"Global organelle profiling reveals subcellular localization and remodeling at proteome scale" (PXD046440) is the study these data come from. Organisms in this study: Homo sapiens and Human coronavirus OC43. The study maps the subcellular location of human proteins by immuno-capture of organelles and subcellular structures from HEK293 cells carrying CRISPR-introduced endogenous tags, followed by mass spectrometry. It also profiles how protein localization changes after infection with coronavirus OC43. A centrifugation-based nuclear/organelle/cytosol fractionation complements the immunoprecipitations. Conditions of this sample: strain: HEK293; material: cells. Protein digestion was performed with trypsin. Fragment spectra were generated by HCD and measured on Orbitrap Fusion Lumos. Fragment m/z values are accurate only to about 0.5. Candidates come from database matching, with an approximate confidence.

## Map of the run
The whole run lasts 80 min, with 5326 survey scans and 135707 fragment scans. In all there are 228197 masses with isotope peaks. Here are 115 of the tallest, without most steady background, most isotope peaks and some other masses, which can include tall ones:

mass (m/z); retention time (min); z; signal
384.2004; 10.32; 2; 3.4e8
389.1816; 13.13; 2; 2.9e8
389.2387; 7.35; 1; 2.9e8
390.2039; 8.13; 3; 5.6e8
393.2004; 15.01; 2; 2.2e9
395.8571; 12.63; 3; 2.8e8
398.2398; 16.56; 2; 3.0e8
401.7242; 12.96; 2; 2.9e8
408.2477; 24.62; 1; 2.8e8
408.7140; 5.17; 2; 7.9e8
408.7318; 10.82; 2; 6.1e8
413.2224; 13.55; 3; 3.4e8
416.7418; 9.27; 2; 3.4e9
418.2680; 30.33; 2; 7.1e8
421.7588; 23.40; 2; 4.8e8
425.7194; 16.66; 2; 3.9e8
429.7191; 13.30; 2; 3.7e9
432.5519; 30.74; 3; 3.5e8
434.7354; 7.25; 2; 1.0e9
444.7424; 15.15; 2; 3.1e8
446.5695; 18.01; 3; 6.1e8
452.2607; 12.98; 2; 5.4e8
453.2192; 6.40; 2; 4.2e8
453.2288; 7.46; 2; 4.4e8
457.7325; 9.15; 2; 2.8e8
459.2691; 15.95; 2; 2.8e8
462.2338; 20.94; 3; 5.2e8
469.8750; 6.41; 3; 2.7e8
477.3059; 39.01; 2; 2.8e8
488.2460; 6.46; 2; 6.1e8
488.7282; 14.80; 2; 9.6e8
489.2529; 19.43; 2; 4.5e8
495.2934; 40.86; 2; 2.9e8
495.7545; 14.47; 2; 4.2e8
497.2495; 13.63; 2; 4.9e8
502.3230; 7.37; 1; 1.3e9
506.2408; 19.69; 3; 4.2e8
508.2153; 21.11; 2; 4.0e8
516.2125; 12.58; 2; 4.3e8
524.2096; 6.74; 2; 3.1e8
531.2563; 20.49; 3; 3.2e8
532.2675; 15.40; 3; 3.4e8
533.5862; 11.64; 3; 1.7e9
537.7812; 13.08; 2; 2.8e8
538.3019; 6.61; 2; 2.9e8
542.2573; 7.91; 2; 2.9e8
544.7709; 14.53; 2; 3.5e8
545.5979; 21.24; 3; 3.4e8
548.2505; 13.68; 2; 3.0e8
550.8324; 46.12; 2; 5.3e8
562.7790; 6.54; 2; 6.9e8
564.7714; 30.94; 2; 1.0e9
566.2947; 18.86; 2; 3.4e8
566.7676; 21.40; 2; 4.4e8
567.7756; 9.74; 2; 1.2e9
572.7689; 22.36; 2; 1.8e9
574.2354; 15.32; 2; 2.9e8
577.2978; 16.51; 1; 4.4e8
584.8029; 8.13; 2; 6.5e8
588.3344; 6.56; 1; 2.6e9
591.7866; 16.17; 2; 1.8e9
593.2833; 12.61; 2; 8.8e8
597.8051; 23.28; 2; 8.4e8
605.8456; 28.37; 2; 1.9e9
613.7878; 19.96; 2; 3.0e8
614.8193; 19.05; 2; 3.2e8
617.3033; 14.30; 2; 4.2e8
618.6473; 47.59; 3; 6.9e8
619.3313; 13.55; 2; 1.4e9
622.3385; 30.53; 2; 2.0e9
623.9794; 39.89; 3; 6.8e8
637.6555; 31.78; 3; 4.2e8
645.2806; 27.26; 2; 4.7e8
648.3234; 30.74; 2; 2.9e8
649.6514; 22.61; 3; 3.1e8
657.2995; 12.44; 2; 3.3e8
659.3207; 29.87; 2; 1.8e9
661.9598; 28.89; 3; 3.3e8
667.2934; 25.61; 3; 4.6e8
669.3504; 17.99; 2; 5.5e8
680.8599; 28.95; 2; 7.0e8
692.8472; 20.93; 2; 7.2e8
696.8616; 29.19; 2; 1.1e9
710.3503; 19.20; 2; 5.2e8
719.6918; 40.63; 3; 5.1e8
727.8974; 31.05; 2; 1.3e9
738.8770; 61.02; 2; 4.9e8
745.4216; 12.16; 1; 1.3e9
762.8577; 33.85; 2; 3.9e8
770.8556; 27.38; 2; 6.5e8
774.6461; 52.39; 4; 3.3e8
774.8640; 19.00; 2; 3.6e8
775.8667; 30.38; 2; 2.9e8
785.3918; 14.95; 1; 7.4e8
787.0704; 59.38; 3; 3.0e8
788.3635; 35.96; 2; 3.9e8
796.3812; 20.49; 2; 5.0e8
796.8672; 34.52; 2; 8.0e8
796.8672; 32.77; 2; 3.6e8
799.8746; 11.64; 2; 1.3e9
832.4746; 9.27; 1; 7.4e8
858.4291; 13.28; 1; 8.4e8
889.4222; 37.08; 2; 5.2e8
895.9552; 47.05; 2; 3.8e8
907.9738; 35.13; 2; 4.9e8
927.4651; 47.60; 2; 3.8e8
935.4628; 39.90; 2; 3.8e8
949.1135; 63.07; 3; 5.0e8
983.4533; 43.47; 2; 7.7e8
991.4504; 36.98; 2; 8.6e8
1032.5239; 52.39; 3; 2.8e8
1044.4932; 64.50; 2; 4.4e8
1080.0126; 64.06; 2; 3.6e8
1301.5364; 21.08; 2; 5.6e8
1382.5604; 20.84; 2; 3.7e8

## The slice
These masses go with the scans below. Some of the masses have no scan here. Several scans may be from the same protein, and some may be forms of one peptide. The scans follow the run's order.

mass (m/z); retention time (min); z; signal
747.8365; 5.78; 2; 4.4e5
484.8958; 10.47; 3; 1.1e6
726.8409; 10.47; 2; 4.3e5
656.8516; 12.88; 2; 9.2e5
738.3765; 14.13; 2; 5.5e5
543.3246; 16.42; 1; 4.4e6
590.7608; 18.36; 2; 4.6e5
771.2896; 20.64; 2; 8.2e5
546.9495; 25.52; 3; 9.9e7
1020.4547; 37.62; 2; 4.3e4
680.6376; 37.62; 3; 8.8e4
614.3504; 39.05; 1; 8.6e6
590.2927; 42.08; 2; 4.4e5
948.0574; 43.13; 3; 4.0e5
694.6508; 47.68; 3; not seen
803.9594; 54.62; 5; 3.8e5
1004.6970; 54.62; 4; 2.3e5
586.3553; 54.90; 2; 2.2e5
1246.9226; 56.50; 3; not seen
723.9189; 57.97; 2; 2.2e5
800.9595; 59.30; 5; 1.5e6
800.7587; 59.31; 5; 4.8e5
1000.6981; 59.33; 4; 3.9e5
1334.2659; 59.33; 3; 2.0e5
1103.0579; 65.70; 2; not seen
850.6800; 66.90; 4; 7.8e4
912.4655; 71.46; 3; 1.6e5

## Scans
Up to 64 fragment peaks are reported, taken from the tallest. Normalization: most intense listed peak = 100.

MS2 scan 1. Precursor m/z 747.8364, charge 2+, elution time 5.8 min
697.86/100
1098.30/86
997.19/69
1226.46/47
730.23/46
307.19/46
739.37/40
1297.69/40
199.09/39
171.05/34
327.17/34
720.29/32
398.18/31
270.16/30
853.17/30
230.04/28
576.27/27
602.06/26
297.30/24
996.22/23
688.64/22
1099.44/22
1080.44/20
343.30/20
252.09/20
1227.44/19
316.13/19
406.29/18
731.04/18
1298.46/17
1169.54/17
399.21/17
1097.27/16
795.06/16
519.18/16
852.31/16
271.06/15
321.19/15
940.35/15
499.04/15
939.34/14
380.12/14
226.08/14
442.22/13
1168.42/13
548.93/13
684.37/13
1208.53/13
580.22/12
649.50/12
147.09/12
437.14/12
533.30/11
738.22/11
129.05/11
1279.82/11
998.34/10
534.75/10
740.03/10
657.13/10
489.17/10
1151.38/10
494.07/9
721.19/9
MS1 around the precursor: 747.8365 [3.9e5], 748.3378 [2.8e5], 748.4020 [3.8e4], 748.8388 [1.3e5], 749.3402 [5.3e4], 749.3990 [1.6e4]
Peptide: TPAGATGSGGGTSGDSSK
Confidence in the match: high, 99%
Lower-ranked matches: -
From: Regulator of nonsense transcripts 3B (UPF3B, Q9BZI7)
What each peak is:
y1-18	129.05
y1	147.09
a2	171.05
b2	199.09
b3-18	252.09
b3	270.16
y3	321.19
b4	327.17
b5-18	380.12
b5	398.18
y6	580.22
y8-18	720.29
y8-18 iso1	721.19
y8	738.22
y10	852.31
y11	939.34
y13-17	1080.44
y14	1168.42
y15-17	1208.53

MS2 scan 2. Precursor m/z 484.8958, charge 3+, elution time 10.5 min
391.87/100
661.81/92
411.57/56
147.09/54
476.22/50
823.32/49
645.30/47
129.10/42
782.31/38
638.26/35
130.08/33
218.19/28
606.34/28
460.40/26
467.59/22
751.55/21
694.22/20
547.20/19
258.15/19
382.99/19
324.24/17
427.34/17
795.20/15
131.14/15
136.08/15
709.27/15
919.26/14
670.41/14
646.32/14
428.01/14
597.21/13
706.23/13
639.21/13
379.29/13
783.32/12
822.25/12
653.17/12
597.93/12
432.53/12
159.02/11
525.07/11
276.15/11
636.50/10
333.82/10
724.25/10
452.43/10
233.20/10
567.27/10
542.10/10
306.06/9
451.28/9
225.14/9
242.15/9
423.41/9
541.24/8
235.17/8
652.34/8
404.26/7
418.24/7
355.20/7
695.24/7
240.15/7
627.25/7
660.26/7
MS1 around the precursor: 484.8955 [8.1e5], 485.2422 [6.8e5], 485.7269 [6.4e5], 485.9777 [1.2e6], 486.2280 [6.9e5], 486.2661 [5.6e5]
Peptide: LQEYHSQYQEK
Confidence in the match: high, 99%
Lower-ranked matches: -
From: Phosphatidylinositol 3-kinase regulatory subunit gamma (PIK3R3, Q92569)
What each peak is:
y1-18	129.10
imm(Y)	136.08
y1	147.09
b2-17	225.14
b2	242.15
y2-18	258.15
y2	276.15
y6^2	391.87
y3	404.26
y7^2	460.40
y8^2	542.10
y4	567.27
y9^2	606.34
y10^2	670.41
y6	782.31
y6 iso1	783.32
y7	919.26

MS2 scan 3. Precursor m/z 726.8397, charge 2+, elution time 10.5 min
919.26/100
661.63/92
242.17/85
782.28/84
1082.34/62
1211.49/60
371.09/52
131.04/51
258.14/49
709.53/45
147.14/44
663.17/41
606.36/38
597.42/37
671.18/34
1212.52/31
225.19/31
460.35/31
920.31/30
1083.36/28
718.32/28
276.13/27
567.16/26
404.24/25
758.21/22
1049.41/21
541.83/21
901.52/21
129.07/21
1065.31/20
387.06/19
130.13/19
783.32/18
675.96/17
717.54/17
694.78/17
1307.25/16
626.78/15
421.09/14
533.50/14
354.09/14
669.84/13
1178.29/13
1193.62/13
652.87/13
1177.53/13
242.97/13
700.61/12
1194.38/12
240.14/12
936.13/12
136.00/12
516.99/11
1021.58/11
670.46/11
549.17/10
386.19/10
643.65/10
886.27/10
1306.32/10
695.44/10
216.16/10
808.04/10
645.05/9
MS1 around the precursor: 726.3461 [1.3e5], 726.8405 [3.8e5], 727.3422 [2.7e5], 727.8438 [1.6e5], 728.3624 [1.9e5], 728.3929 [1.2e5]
Same neutral mass as scan 2, at another charge and at about the same time. The peaks in common include scan 2's y3, y4, y6, y7, y7^2, y8^2, y9^2 and y10^2.
Peptide: LQEYHSQYQEK
Confidence in the match: high, 99%
Lower-ranked matches: -
From: Phosphatidylinositol 3-kinase regulatory subunit gamma (PIK3R3, Q92569)
What each peak is:
y1-18	129.07
imm(Y)	136.00
y1	147.14
b2	242.17
y2	276.13
b3-17	354.09
b3	371.09
y3-18	386.19
y3-17	387.06
y3	404.24
y7^2	460.35
b4-17	516.99
y8^2	541.83
y4-18	549.17
y4	567.16
y9^2	606.36
y10^2	670.46
b5	671.18
y5	695.44
b6	758.21
y6	782.28
y6 iso1	783.32
b7	886.27
y7	919.26
y7 iso1	920.31
b8	1049.41
y8-17	1065.31
y8	1082.34
y8 iso1	1083.36
b9	1177.53
y9	1211.49
y9 iso1	1212.52
b10	1306.32

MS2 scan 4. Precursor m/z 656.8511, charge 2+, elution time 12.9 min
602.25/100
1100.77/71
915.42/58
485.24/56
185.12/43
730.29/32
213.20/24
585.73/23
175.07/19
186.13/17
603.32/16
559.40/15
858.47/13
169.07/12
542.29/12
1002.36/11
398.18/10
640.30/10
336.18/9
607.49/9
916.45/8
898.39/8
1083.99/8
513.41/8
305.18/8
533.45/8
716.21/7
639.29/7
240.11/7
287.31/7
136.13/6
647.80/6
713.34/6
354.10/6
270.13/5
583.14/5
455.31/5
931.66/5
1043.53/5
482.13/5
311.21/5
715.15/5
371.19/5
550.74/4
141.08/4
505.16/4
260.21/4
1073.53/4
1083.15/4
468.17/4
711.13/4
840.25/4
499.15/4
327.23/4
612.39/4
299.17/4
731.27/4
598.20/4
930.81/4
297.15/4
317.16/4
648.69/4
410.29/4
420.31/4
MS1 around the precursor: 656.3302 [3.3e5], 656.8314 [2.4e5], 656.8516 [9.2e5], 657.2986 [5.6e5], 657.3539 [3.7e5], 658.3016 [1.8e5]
Peptide: VIGQGQQPSTAAR
Confidence in the match: high, 99%
Lower-ranked matches: -
From: Cytochrome P450 2J2 (CYP2J2, P51589)
What each peak is:
y1	175.07
a2	185.12
b2	213.20
b3	270.13
y3-18	299.17
y3	317.16
b4	398.18
b5	455.31
y5	505.16
y11^2	550.74
b6	583.14
y6	602.25
y6 iso1	603.32
y12^2	607.49
precursor-18^2	647.80
y7-17	713.34
y7	730.29
y7 iso1	731.27
y8	858.47
y9-17	898.39
y9	915.42
y9 iso1	916.45
y10	1043.53

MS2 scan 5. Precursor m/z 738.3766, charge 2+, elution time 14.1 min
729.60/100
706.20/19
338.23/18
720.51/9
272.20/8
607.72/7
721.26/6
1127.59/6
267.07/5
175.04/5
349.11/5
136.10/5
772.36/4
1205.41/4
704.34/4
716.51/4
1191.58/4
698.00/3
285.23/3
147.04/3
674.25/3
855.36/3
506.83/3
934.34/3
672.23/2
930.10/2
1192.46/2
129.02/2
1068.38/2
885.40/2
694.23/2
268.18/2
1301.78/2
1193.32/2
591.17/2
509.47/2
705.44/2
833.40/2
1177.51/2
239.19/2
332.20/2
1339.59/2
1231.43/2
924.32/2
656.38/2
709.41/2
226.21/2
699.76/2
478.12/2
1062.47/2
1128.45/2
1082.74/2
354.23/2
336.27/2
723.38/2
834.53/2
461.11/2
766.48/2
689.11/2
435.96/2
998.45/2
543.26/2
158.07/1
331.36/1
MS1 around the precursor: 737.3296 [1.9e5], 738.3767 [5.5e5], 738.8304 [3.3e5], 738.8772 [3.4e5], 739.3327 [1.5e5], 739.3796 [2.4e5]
Peptide: QREQTEILESSR
Confidence in the match: high, 99%
Lower-ranked matches: -
From: Zinc finger CCCH domain-containing protein 13 (ZC3H13, Q5T200)
What each peak is:
y1	175.04
b2-18	267.07
b2	285.23
y3-17	332.20
y3	349.11
y5	591.17
y11^2	674.25
y6	704.34
y6 iso1	705.44
precursor-18^2	729.60
b6	772.36
y7	833.40
b7	885.40
y8	934.34
b9	1127.59
b9 iso1	1128.45
y10	1191.58
y10 iso1	1192.46

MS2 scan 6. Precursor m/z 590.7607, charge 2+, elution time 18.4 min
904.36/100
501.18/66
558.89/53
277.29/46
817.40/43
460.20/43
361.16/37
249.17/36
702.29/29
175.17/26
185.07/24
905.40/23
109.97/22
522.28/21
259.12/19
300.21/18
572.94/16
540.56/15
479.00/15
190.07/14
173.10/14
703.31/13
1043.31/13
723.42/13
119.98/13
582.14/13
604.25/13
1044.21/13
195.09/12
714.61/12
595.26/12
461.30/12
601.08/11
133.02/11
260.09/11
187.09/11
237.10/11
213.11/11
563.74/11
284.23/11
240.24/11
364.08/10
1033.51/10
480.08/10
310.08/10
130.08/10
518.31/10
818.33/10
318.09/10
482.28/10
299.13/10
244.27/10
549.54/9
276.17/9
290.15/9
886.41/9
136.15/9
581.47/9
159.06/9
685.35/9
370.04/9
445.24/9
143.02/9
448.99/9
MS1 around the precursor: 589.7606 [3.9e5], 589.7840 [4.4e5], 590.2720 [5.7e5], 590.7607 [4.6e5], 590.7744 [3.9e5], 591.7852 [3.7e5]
Peptide: M(ox)ESDLEVADR
Confidence in the match: high, 99%
Lower-ranked matches: -
From: Synaptosomal-associated protein 47 (SNAP47, Q5SQN1)
What each peak is:
a1	119.98
y1	175.17
a2	249.17
b2-18	259.12
y2	290.15
y3	361.16
b3	364.08
y4	460.20
y4 iso1	461.30
b4	479.00
y6-17	685.35
y6	702.29
y6 iso1	703.31
y7	817.40
y7 iso1	818.33
y8-18	886.41
y8	904.36
y8 iso1	905.40
y9	1033.51

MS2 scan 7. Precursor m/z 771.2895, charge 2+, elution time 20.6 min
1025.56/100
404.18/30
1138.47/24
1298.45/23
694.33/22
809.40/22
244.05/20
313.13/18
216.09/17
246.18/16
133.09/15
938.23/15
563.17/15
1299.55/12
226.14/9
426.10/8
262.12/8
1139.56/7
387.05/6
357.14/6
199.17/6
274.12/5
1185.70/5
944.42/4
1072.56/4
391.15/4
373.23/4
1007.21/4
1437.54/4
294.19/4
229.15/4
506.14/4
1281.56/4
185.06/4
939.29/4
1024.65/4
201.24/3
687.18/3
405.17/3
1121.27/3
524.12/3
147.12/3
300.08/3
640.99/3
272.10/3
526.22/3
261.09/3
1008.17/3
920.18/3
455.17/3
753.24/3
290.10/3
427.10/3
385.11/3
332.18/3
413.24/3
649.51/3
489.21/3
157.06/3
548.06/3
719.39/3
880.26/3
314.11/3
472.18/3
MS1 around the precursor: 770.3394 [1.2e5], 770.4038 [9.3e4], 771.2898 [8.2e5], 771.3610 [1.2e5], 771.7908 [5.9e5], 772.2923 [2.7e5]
Peptide: NEC(cam)ISEDMGDEDK
Confidence in the match: high, 99%
Lower-ranked matches: -
From: BRCA1-A complex subunit RAP80 (UIMC1, Q96RL1)
What each peak is:
y1	147.12
a2	216.09
b2-18	226.14
b2	244.05
y2	262.12
y3-18	373.23
b3-17	387.05
y3	391.15
b3	404.18
y4	506.14
y5	563.17
y6	694.33
y7	809.40
y8-18	920.18
y8	938.23
y8 iso1	939.29
y9	1025.56
y10	1138.47
y10 iso1	1139.56
y11-17	1281.56
y11	1298.45
y11 iso1	1299.55

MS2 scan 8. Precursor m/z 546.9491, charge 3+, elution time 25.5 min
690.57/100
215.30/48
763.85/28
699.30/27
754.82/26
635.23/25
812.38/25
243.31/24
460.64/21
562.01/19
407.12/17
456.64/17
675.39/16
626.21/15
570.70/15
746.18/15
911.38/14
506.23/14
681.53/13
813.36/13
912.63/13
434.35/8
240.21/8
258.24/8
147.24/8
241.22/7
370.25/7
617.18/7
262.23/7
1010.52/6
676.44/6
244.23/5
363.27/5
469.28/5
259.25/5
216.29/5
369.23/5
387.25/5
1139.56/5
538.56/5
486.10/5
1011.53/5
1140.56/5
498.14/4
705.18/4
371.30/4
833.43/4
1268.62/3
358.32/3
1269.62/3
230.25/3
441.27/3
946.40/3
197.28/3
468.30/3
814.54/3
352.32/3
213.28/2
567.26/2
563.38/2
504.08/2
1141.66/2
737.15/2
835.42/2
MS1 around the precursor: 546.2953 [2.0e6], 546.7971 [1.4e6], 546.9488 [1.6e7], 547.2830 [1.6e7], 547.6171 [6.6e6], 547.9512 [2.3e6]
Peptide: IQEEAQHLTEAIKE
Confidence in the match: low, 50%
Lower-ranked matches: EEQLLSLRDSFSSK, very low, 20%; other, very low, 30%
From: Cytochrome P450 2J2 (CYP2J2, P51589), if the peptide is right
What each peak is for the leading candidate:
y2-18	258.24
y4	460.64
y10^2	570.70
b11^2 or y11-18^2	626.21
y11^2	635.23
b6-18	681.53
y6	690.57
b6 or y12^2	699.30
y13^2	763.85

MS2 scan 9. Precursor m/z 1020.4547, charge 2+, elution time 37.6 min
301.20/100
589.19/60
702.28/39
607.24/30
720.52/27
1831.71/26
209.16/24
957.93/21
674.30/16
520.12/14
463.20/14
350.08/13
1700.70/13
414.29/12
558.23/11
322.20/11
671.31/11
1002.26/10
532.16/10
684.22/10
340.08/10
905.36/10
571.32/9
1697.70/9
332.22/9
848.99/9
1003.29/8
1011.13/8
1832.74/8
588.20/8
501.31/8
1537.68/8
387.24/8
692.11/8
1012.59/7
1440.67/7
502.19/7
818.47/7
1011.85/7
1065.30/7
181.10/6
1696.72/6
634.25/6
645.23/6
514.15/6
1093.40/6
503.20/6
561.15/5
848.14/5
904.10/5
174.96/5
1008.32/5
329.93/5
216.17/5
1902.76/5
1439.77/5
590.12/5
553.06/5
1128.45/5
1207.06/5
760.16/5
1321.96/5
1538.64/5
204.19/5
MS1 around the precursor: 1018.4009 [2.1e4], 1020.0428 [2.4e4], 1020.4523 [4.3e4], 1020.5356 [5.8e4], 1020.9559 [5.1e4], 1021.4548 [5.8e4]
Peptide: HAMYC(cam)NGLMEEDTVLTR
Confidence in the match: high, 99%
Lower-ranked matches: -
From: BRCA1-A complex subunit RAP80 (UIMC1, Q96RL1)
What each peak is:
y1	174.96
a2	181.10
b2	209.16
b3-18	322.20
b3	340.08
b4	503.20
y5-18	571.32
y5	589.19
y5 iso1	590.12
b5-18	645.23
b6-17	760.16
precursor-18^2	1011.13
y9	1093.40
y13	1537.68
y13 iso1	1538.64
y14	1700.70
y15	1831.71
y15 iso1	1832.74
y16	1902.76

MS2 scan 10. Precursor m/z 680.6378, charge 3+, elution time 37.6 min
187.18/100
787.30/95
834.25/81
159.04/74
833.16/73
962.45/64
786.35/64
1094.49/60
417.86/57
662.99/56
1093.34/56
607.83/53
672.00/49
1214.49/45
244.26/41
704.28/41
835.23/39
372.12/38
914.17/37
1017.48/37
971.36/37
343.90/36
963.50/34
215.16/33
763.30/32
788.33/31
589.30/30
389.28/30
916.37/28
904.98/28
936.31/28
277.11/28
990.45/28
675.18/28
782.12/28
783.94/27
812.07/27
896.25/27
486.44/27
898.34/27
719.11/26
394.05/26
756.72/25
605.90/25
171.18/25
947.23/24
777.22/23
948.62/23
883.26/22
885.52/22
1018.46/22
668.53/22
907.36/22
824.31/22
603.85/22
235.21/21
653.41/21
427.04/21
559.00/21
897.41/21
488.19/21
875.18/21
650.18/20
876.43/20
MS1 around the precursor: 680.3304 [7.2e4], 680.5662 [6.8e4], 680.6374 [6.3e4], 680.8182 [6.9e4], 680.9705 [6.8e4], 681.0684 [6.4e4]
Peptide: HAMYC(cam)NGLMEEDTVLTR
Confidence in the match: high, 99%
Lower-ranked matches: -
From: BRCA1-A complex subunit RAP80 (UIMC1, Q96RL1)
What each peak is:
y3 or b6^2	389.28
b7^2	417.86
y4	488.19
y5	589.30
y10^2	603.85
b5	662.99
b11^2	668.53
y6	704.28
b6	777.22
y7	833.16
b7	834.25
b7 iso1	835.23
b15^2	883.26
y15-18^2	907.36
y15^2	916.37
b8	947.23
y8	962.45
y8 iso1	963.50
y9	1093.34

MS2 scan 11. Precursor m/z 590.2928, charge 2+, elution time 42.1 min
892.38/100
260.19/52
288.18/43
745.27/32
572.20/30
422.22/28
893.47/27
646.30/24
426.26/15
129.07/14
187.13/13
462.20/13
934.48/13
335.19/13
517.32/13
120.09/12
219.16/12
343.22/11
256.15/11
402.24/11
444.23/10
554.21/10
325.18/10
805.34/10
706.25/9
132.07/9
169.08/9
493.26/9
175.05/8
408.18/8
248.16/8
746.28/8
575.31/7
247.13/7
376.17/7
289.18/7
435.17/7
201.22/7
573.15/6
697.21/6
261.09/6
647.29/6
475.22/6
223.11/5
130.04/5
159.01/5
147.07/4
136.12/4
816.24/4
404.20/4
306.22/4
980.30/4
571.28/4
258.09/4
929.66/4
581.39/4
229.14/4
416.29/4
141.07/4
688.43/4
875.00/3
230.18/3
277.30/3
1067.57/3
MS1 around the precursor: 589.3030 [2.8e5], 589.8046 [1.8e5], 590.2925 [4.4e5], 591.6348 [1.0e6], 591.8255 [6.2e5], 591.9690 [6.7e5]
Peptide: TWFVEDINR
Confidence in the match: high, 99%
Lower-ranked matches: -
From: Phosphatidylinositol 3-kinase regulatory subunit gamma (PIK3R3, Q92569)
What each peak is:
imm(F)	120.09
imm(W)	159.01
y1	175.05
a2	260.19
b2	288.18
y3	402.24
b3	435.17
y4	517.32
precursor-18^2	581.39
y5	646.30
y5 iso1	647.29
y6	745.27
y6 iso1	746.28
y7	892.38
y7 iso1	893.47

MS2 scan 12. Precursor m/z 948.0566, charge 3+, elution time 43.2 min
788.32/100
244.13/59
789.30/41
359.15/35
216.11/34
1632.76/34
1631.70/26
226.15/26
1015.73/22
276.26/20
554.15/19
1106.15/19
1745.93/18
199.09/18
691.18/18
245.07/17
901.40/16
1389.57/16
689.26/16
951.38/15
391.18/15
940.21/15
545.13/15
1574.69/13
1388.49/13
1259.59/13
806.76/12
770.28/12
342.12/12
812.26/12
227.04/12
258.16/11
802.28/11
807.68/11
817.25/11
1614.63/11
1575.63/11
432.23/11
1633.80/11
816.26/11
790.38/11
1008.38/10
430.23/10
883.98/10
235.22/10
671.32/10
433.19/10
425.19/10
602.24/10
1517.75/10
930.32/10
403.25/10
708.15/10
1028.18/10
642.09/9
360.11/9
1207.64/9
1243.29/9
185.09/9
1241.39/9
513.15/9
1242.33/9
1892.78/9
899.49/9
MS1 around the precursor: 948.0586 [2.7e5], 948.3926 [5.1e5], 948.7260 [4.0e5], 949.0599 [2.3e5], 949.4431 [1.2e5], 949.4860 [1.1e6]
Peptide: NEDADENYFINEEDENLPHYDEK
Confidence in the match: high, 99%
Lower-ranked matches: -
From: Phosphatidylinositol 3-kinase regulatory subunit gamma (PIK3R3, Q92569)
What each peak is:
a2	216.11
b2-18	226.15
b2	244.13
y2-18	258.16
y2	276.26
b3-17	342.12
b3	359.15
b3 iso1	360.11
y3	391.18
b4	430.23
b5	545.13
y4	554.15
y5	691.18
b7-18 or y6-18	770.28
y6 or b7	788.32
y13^2	816.26
y7	901.40
b8	951.38
y16^2 or b17^2	1028.18
y10	1259.59
y11	1388.49
y12	1517.75
y13-17	1614.63
y13	1631.70

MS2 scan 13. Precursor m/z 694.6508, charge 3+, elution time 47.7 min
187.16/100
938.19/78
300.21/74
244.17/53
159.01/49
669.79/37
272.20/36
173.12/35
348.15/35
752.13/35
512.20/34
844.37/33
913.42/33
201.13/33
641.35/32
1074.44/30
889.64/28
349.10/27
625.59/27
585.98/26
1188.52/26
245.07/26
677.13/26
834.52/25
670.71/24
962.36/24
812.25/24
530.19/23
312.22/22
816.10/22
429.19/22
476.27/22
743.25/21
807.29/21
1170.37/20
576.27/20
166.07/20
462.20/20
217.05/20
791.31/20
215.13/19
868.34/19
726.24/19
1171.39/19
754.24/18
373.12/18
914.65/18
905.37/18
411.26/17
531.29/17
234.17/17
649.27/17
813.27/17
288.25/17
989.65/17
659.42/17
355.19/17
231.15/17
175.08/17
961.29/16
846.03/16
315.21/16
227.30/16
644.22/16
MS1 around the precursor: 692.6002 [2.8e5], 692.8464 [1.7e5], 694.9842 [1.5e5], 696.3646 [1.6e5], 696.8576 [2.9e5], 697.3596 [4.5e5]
Peptide: DVC(cam)IHTWPC(cam)TYYLEPK
Confidence in the match: high, 99%
Lower-ranked matches: -
From: Synaptosomal-associated protein 47 (SNAP47, Q5SQN1)
What each peak is:
imm(W)	159.01
a2	187.16
b2	215.13
y2	244.17
y3-18	355.19
y3	373.12
b9-18^2	576.27
y9^2	585.98
y5	649.27
b6	726.24
y6	812.25
y7	913.42
y9	1170.37
y9 iso1	1171.39

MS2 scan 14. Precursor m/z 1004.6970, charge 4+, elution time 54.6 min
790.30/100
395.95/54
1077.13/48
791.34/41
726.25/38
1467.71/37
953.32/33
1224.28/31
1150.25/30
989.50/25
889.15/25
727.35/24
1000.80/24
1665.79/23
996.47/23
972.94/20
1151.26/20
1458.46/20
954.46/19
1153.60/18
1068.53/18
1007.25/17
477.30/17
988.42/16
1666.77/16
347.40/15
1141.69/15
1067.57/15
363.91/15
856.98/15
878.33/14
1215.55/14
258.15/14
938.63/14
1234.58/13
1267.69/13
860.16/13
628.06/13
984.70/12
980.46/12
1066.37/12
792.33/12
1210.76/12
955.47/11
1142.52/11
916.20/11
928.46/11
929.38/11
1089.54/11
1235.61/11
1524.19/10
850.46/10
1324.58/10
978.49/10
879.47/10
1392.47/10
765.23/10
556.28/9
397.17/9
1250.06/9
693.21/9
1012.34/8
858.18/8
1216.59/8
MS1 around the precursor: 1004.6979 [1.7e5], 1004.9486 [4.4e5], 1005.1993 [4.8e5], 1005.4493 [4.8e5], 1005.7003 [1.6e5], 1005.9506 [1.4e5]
Peptide: EQLQEHLQPMPEHDYFEFFSNDTSLYPHM(ox)YAR
Confidence in the match: high, 99%
Lower-ranked matches: -
From: Regulator of nonsense transcripts 3B (UPF3B, Q9BZI7)
What each peak is:
b2	258.15
y5^2	347.40
y6^2	395.95
y7^2	477.30
y4	556.28
b5 or y10^2	628.06
y5	693.21
b6	765.23
y6	790.30
y6 iso1	791.34
b14^2	856.98
b7	878.33
b7 iso1	879.47
b15^2	938.63
y7	953.32
y7 iso1	954.46
b8-18 or y16-18^2	988.42
b8-17	989.50
b16^2	1012.34
y8	1066.37
b17-18^2	1067.57
b18^2	1150.25
y9	1153.60
b10	1234.58
b10 iso1	1235.61

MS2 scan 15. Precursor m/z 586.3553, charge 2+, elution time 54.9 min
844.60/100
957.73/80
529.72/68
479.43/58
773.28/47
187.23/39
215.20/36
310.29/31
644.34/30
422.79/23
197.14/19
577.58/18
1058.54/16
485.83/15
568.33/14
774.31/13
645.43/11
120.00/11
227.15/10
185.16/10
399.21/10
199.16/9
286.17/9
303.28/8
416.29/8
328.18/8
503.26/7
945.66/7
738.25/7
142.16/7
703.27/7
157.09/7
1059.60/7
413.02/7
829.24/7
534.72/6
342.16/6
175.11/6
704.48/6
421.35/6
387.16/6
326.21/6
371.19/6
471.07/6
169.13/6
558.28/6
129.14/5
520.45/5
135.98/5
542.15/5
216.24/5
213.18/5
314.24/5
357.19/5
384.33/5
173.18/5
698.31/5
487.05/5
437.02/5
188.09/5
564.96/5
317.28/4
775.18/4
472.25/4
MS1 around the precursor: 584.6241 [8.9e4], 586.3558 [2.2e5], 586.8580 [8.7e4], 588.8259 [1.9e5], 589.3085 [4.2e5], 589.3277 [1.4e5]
Peptide: LTLAEDILRK
Confidence in the match: high, 99%
Lower-ranked matches: -
From: Ras-related protein Rab-10 (RAB10, P61026)
What each peak is:
y1-18	129.14
a2	187.23
b2-18	197.14
b2	215.20
y2-17	286.17
y2	303.28
b3-18	310.29
b3	328.18
a4	371.19
b4	399.21
y3	416.29
y7^2	422.79
y8^2	479.43
y9^2 or y4	529.72
precursor-18^2	577.58
y5	644.34
y5 iso1	645.43
y6	773.28
y6 iso1	774.31
y7	844.60
y8	957.73
y9	1058.54
y9 iso1	1059.60

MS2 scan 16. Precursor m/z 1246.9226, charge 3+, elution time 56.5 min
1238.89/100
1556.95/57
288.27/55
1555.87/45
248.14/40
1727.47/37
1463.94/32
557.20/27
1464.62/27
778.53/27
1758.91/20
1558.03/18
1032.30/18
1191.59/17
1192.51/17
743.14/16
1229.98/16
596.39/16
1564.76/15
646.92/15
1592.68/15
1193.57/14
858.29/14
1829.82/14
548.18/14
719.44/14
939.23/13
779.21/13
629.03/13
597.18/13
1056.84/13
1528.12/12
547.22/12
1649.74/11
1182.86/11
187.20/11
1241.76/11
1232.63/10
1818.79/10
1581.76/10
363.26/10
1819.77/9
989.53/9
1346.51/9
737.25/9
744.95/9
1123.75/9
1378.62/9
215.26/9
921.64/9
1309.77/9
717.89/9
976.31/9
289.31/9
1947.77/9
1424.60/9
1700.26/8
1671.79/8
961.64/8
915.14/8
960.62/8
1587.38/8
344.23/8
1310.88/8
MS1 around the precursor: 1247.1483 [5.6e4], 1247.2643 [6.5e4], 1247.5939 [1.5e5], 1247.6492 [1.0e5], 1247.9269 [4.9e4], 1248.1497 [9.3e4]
Peptide: TLEVEIEPGVRDGMEYPFIGEGEPHVDGEPGDLR
Confidence in the match: fairly high, 90%
Lower-ranked matches: -
From: DnaJ homolog subfamily B member 11 (DNAJB11, Q9UBS4)
What each peak is:
a2	187.20
b2	215.26
y2	288.27
b3	344.23
y5	557.20
y11^2	596.39
y7	743.14
y8	858.29
b18^2	1032.30
y11	1191.59
y11 iso1	1192.51
b13-17	1378.62
y28^2	1528.12
b16	1818.79
b16 iso1	1819.77

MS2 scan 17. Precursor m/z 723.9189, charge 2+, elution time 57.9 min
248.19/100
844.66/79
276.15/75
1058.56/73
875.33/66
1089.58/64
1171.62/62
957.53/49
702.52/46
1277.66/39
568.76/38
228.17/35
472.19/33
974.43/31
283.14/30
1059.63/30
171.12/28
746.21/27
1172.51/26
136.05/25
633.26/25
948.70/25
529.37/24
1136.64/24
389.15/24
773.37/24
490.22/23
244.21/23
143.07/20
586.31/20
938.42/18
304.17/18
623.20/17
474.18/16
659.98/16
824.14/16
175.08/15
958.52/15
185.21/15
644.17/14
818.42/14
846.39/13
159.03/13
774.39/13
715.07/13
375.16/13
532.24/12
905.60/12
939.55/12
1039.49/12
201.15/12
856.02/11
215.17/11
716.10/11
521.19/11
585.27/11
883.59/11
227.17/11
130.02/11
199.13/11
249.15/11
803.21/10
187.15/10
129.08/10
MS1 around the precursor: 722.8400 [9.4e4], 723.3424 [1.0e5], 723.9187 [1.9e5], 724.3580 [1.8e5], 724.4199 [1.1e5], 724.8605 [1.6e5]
Against scan 15, the neutral mass is about 275.13 Da heavier. Recurring here: that scan's y6, y7, y8 and y9. Shifted by that mass: scan 15's b2 to 490.22 (b4 here).
Peptide: (cam)-AFLTLAEDILRK
Confidence in the match: medium, 80%
Lower-ranked matches: other, very low, 20%
From: Ras-related protein Rab-10 (RAB10, P61026), if the peptide is right
What each peak is:
b1 or y1-18	129.08
y1-17	130.02
a2	248.19
b2	276.15
b3	389.15
b4-18	472.19
b4	490.22
y4	529.37
b5-18	585.27
y10^2 or b5-17	586.31
y11^2	659.98
precursor-18^2	715.07
y6	773.37
y6 iso1	774.39
y7	844.66
y8	957.53
y8 iso1	958.52
y9	1058.56
y9 iso1	1059.63
y10	1171.62
y10 iso1	1172.51

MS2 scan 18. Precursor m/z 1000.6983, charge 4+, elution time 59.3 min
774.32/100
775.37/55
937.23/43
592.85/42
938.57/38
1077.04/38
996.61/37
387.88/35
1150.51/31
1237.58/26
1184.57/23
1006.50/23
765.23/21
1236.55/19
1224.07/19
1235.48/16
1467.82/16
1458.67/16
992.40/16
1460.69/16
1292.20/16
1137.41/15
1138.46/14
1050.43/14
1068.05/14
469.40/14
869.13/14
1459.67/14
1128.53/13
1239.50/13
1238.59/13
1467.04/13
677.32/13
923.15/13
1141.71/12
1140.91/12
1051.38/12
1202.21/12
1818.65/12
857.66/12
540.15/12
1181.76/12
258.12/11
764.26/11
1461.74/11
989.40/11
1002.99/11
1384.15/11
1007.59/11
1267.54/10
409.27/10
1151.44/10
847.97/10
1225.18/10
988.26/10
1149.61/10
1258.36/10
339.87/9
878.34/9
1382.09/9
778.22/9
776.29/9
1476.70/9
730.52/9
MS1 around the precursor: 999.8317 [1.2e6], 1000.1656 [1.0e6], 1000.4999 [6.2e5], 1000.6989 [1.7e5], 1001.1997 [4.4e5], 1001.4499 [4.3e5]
Against scan 14, the neutral mass is about 15.99 Da lighter. Shared peaks include that scan's b2, b6, b7 and b15^2. Shifted by that mass, divided by the ion's charge: scan 14's y4 to 540.15, y5 to 677.32, y6 to 774.32, y6^2 to 387.88, y7 to 937.23.
Peptide: EQLQEHLQPMPEHDYFEFFSNDTSLYPHMYAR
Confidence in the match: high, 99%
Lower-ranked matches: -
From: Regulator of nonsense transcripts 3B (UPF3B, Q9BZI7)
What each peak is:
b2	258.12
y6^2	387.88
y3	409.27
y7^2	469.40
y4	540.15
y5	677.32
b6	765.23
y6	774.32
y6 iso1	775.37
b7	878.34
y7	937.23
b15^2	938.57
y16^2 or b8-17	989.40
b16-18^2	1002.99
b8	1006.50
b8 iso1	1007.59
y8	1050.43
y8 iso1	1051.38
y9	1137.41
b18-18^2	1140.91
y19^2	1202.21
b20^2	1267.54
b22^2	1382.09
b12	1460.69
b12 iso1	1461.74
y12	1467.82

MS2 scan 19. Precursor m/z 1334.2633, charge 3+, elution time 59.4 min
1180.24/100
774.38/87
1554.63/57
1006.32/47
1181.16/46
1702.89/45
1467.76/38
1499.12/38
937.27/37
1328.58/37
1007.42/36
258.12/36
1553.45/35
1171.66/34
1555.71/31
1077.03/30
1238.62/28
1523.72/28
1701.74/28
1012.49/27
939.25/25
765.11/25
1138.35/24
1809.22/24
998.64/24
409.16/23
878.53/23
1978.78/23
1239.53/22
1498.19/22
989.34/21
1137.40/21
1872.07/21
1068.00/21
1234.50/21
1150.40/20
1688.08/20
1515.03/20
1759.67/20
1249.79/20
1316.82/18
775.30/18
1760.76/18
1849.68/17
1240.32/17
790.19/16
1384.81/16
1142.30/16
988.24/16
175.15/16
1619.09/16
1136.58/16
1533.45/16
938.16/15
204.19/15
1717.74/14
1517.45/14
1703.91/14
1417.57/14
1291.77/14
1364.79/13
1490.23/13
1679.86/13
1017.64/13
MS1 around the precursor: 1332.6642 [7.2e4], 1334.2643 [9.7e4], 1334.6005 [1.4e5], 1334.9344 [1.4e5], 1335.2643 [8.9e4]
Peptide: EQLQEHLQPMPEHDYFEFFSNDTSLYPHMYAR at M+1
Confidence in the match: fairly high, 95%
Lower-ranked matches: -
From: Regulator of nonsense transcripts 3B (UPF3B, Q9BZI7)
What each peak is:
y1	175.15
b2	258.12
y3	409.16
b6	765.11
y6	774.38
y6 iso1	775.30
b7	878.53
y7	937.27
y7 iso1	938.16
y16^2 or b8-17	989.34
b8	1006.32
b8 iso1	1007.42
y9	1137.40
b18^2	1150.40
b10	1234.50
y10	1238.62
y10 iso1	1239.53
y12	1467.76
y13	1554.63
y13 iso1	1555.71
y14	1701.74
y30^2	1872.07

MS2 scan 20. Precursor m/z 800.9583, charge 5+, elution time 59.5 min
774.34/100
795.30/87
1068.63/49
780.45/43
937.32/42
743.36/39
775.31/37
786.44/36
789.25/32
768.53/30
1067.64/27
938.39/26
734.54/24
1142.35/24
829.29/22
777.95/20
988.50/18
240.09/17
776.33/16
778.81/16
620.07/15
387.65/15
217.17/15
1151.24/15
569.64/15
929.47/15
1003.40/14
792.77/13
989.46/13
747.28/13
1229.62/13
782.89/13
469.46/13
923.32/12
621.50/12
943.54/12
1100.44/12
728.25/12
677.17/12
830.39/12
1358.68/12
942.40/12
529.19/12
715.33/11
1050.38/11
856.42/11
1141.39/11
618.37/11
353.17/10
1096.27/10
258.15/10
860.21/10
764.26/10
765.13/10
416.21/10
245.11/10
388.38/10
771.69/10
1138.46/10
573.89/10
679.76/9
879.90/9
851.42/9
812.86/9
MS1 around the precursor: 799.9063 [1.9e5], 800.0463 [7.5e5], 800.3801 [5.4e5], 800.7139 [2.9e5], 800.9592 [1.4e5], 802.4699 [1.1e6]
Peptide: EQLQEHLQPMPEHDYFEFFSNDTSLYPHMYAR at M+1
Confidence in the match: medium, 75%
Lower-ranked matches: other, very low, 25%
From: Regulator of nonsense transcripts 3B (UPF3B, Q9BZI7), if the peptide is right
What each peak is:
b2-18	240.09
b2	258.15
b3-18	353.17
y6^2	387.65
y7^2	469.46
y10^2	620.07
y5 or y11^2	677.17
y12^2	734.54
b6-18	747.28
y6	774.34
y6 iso1	775.31
y13^2	777.95
y14^2	851.42
y7	937.32
y7 iso1	938.39
b8-18	988.50
y8	1050.38
b17-18^2	1067.64

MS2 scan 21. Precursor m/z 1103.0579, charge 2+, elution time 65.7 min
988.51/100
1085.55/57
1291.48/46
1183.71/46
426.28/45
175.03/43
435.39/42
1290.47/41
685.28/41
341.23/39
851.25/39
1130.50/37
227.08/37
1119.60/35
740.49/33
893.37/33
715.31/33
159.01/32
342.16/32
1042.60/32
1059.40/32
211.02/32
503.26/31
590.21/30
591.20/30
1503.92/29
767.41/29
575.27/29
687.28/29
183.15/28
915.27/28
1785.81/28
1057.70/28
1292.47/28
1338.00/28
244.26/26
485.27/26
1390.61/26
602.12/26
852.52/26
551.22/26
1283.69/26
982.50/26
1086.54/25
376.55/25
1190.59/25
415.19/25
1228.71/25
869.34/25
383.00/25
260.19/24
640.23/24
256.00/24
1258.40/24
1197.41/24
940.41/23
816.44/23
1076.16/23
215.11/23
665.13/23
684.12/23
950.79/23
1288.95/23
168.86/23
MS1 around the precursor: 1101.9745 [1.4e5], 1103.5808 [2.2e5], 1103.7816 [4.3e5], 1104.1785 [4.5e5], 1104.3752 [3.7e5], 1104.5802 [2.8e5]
Peptide: no peptide assigned

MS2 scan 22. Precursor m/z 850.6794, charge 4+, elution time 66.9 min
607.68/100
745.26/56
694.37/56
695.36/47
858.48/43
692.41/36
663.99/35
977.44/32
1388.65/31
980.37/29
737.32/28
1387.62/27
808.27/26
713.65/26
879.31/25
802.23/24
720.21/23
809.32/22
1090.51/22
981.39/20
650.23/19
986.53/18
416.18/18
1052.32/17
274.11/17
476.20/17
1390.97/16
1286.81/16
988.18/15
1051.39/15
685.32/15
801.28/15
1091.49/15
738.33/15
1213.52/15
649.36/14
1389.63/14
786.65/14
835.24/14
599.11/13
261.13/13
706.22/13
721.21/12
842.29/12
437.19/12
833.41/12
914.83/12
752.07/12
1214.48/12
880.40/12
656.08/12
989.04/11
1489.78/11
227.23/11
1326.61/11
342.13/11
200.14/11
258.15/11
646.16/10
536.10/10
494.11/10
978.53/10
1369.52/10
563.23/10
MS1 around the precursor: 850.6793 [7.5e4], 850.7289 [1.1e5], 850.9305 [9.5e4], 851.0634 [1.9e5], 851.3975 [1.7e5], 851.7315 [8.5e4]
Peptide: NLQEHFSNQDLVFLLLTPSIITESC(cam)STHR
Confidence in the match: fairly high, 90%
Lower-ranked matches: -
From: BRCA1-A complex subunit Abraxas 1 (ABRAXAS1, Q6UWZ7)
What each peak is:
a2	200.14
b10^2	607.68
b11^2	663.99
y18^3	692.41
y12^2	694.37
b12^2	713.65
y13^2	745.26
y14^2	801.28
y16^2	914.83
y8	977.44
y8 iso1	978.53
y17^2	988.18
y9	1090.51
y9 iso1	1091.49
b10	1213.52
b10 iso1	1214.48
b11	1326.61
y12	1387.62

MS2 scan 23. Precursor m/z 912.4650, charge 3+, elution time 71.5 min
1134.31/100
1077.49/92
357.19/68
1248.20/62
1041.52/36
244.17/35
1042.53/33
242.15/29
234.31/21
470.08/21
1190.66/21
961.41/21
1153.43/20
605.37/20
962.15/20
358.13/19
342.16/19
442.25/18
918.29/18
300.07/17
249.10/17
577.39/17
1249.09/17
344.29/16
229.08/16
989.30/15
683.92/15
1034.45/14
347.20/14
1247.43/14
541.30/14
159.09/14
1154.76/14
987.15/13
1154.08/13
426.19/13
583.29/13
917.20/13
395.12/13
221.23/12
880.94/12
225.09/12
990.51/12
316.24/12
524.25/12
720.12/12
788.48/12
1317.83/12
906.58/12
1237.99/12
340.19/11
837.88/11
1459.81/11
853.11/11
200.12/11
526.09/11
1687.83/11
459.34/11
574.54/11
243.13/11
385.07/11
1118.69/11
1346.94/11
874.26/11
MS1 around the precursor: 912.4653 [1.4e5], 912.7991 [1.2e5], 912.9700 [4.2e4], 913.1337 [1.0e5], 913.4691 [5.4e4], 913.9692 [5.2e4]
Peptide: IQDILAC(cam)SFLDDLLELRDEELSK
Confidence in the match: high, 99%
Lower-ranked matches: -
From: Serine/threonine-protein phosphatase 2A regulatory subunit B'' subunit gamma (PPP2R3C, Q969Q6)
What each peak is:
b2-17	225.09
y2	234.31
b2	242.15
b3-17	340.19
y3	347.20
b3	357.19
b3 iso1	358.13
a4	442.25
y4-17	459.34
b5	583.29
y5	605.37
b15^2	874.26
precursor-18^3	906.58
y15^2	918.29
y16^2	961.41
y17^2	1041.52
y18^2	1077.49
y9	1118.69
y12	1459.81
y14	1687.83

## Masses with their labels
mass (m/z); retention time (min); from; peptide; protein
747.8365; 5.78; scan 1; TPAGATGSGGGTSGDSSK; UPF3B
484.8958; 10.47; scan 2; LQEYHSQYQEK; PIK3R3
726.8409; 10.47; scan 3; LQEYHSQYQEK; PIK3R3
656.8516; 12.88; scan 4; VIGQGQQPSTAAR; CYP2J2
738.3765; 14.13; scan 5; QREQTEILESSR; ZC3H13
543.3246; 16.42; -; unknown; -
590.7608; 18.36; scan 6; M(ox)ESDLEVADR; SNAP47
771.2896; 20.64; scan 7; NEC(cam)ISEDMGDEDK; UIMC1
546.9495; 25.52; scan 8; IQEEAQHLTEAIKE (uncertain); CYP2J2, if the peptide is right
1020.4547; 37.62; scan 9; HAMYC(cam)NGLMEEDTVLTR; UIMC1
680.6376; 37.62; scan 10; HAMYC(cam)NGLMEEDTVLTR; UIMC1
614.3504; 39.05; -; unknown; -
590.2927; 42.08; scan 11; TWFVEDINR; PIK3R3
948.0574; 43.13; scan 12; NEDADENYFINEEDENLPHYDEK; PIK3R3
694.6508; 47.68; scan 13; DVC(cam)IHTWPC(cam)TYYLEPK; SNAP47
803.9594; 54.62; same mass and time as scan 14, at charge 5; EQLQEHLQPMPEHDYFEFFSNDTSLYPHM(ox)YAR; UPF3B
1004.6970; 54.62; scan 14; EQLQEHLQPMPEHDYFEFFSNDTSLYPHM(ox)YAR; UPF3B
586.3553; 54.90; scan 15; LTLAEDILRK; RAB10
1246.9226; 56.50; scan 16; TLEVEIEPGVRDGMEYPFIGEGEPHVDGEPGDLR; DNAJB11
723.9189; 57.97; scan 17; (cam)-AFLTLAEDILRK (uncertain); RAB10, if the peptide is right
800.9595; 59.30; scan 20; EQLQEHLQPMPEHDYFEFFSNDTSLYPHMYAR at M+1 (uncertain); UPF3B, if the peptide is right
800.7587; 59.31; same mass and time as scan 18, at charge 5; EQLQEHLQPMPEHDYFEFFSNDTSLYPHMYAR; UPF3B
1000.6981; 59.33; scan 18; EQLQEHLQPMPEHDYFEFFSNDTSLYPHMYAR; UPF3B
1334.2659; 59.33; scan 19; EQLQEHLQPMPEHDYFEFFSNDTSLYPHMYAR at M+1; UPF3B
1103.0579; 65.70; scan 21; unknown; -
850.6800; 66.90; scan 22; NLQEHFSNQDLVFLLLTPSIITESC(cam)STHR; ABRAXAS1
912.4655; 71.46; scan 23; IQDILAC(cam)SFLDDLLELRDEELSK; PPP2R3C

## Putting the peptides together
- Scans 1, 14, 18 and 19: 2 peptides of Regulator of nonsense transcripts 3B (UPF3B, Q9BZI7). These scans cover residues 18-35 and 65-96 of its 483 residues. Scan 20 may belong here too.
- Scans 2, 3, 11 and 12: 3 peptides of Phosphatidylinositol 3-kinase regulatory subunit gamma (PIK3R3, Q92569). These scans cover residues 181-191 and 334-365 of its 461 residues.
- Scans 6 and 13: 2 peptides of Synaptosomal-associated protein 47 (SNAP47, Q5SQN1). These scans cover residues 49-64 and 202-211 of its 464 residues.
- Scans 7, 9 and 10: 2 peptides of BRCA1-A complex subunit RAP80 (UIMC1, Q96RL1). These scans cover residues 346-358 and 520-536 of its 719 residues.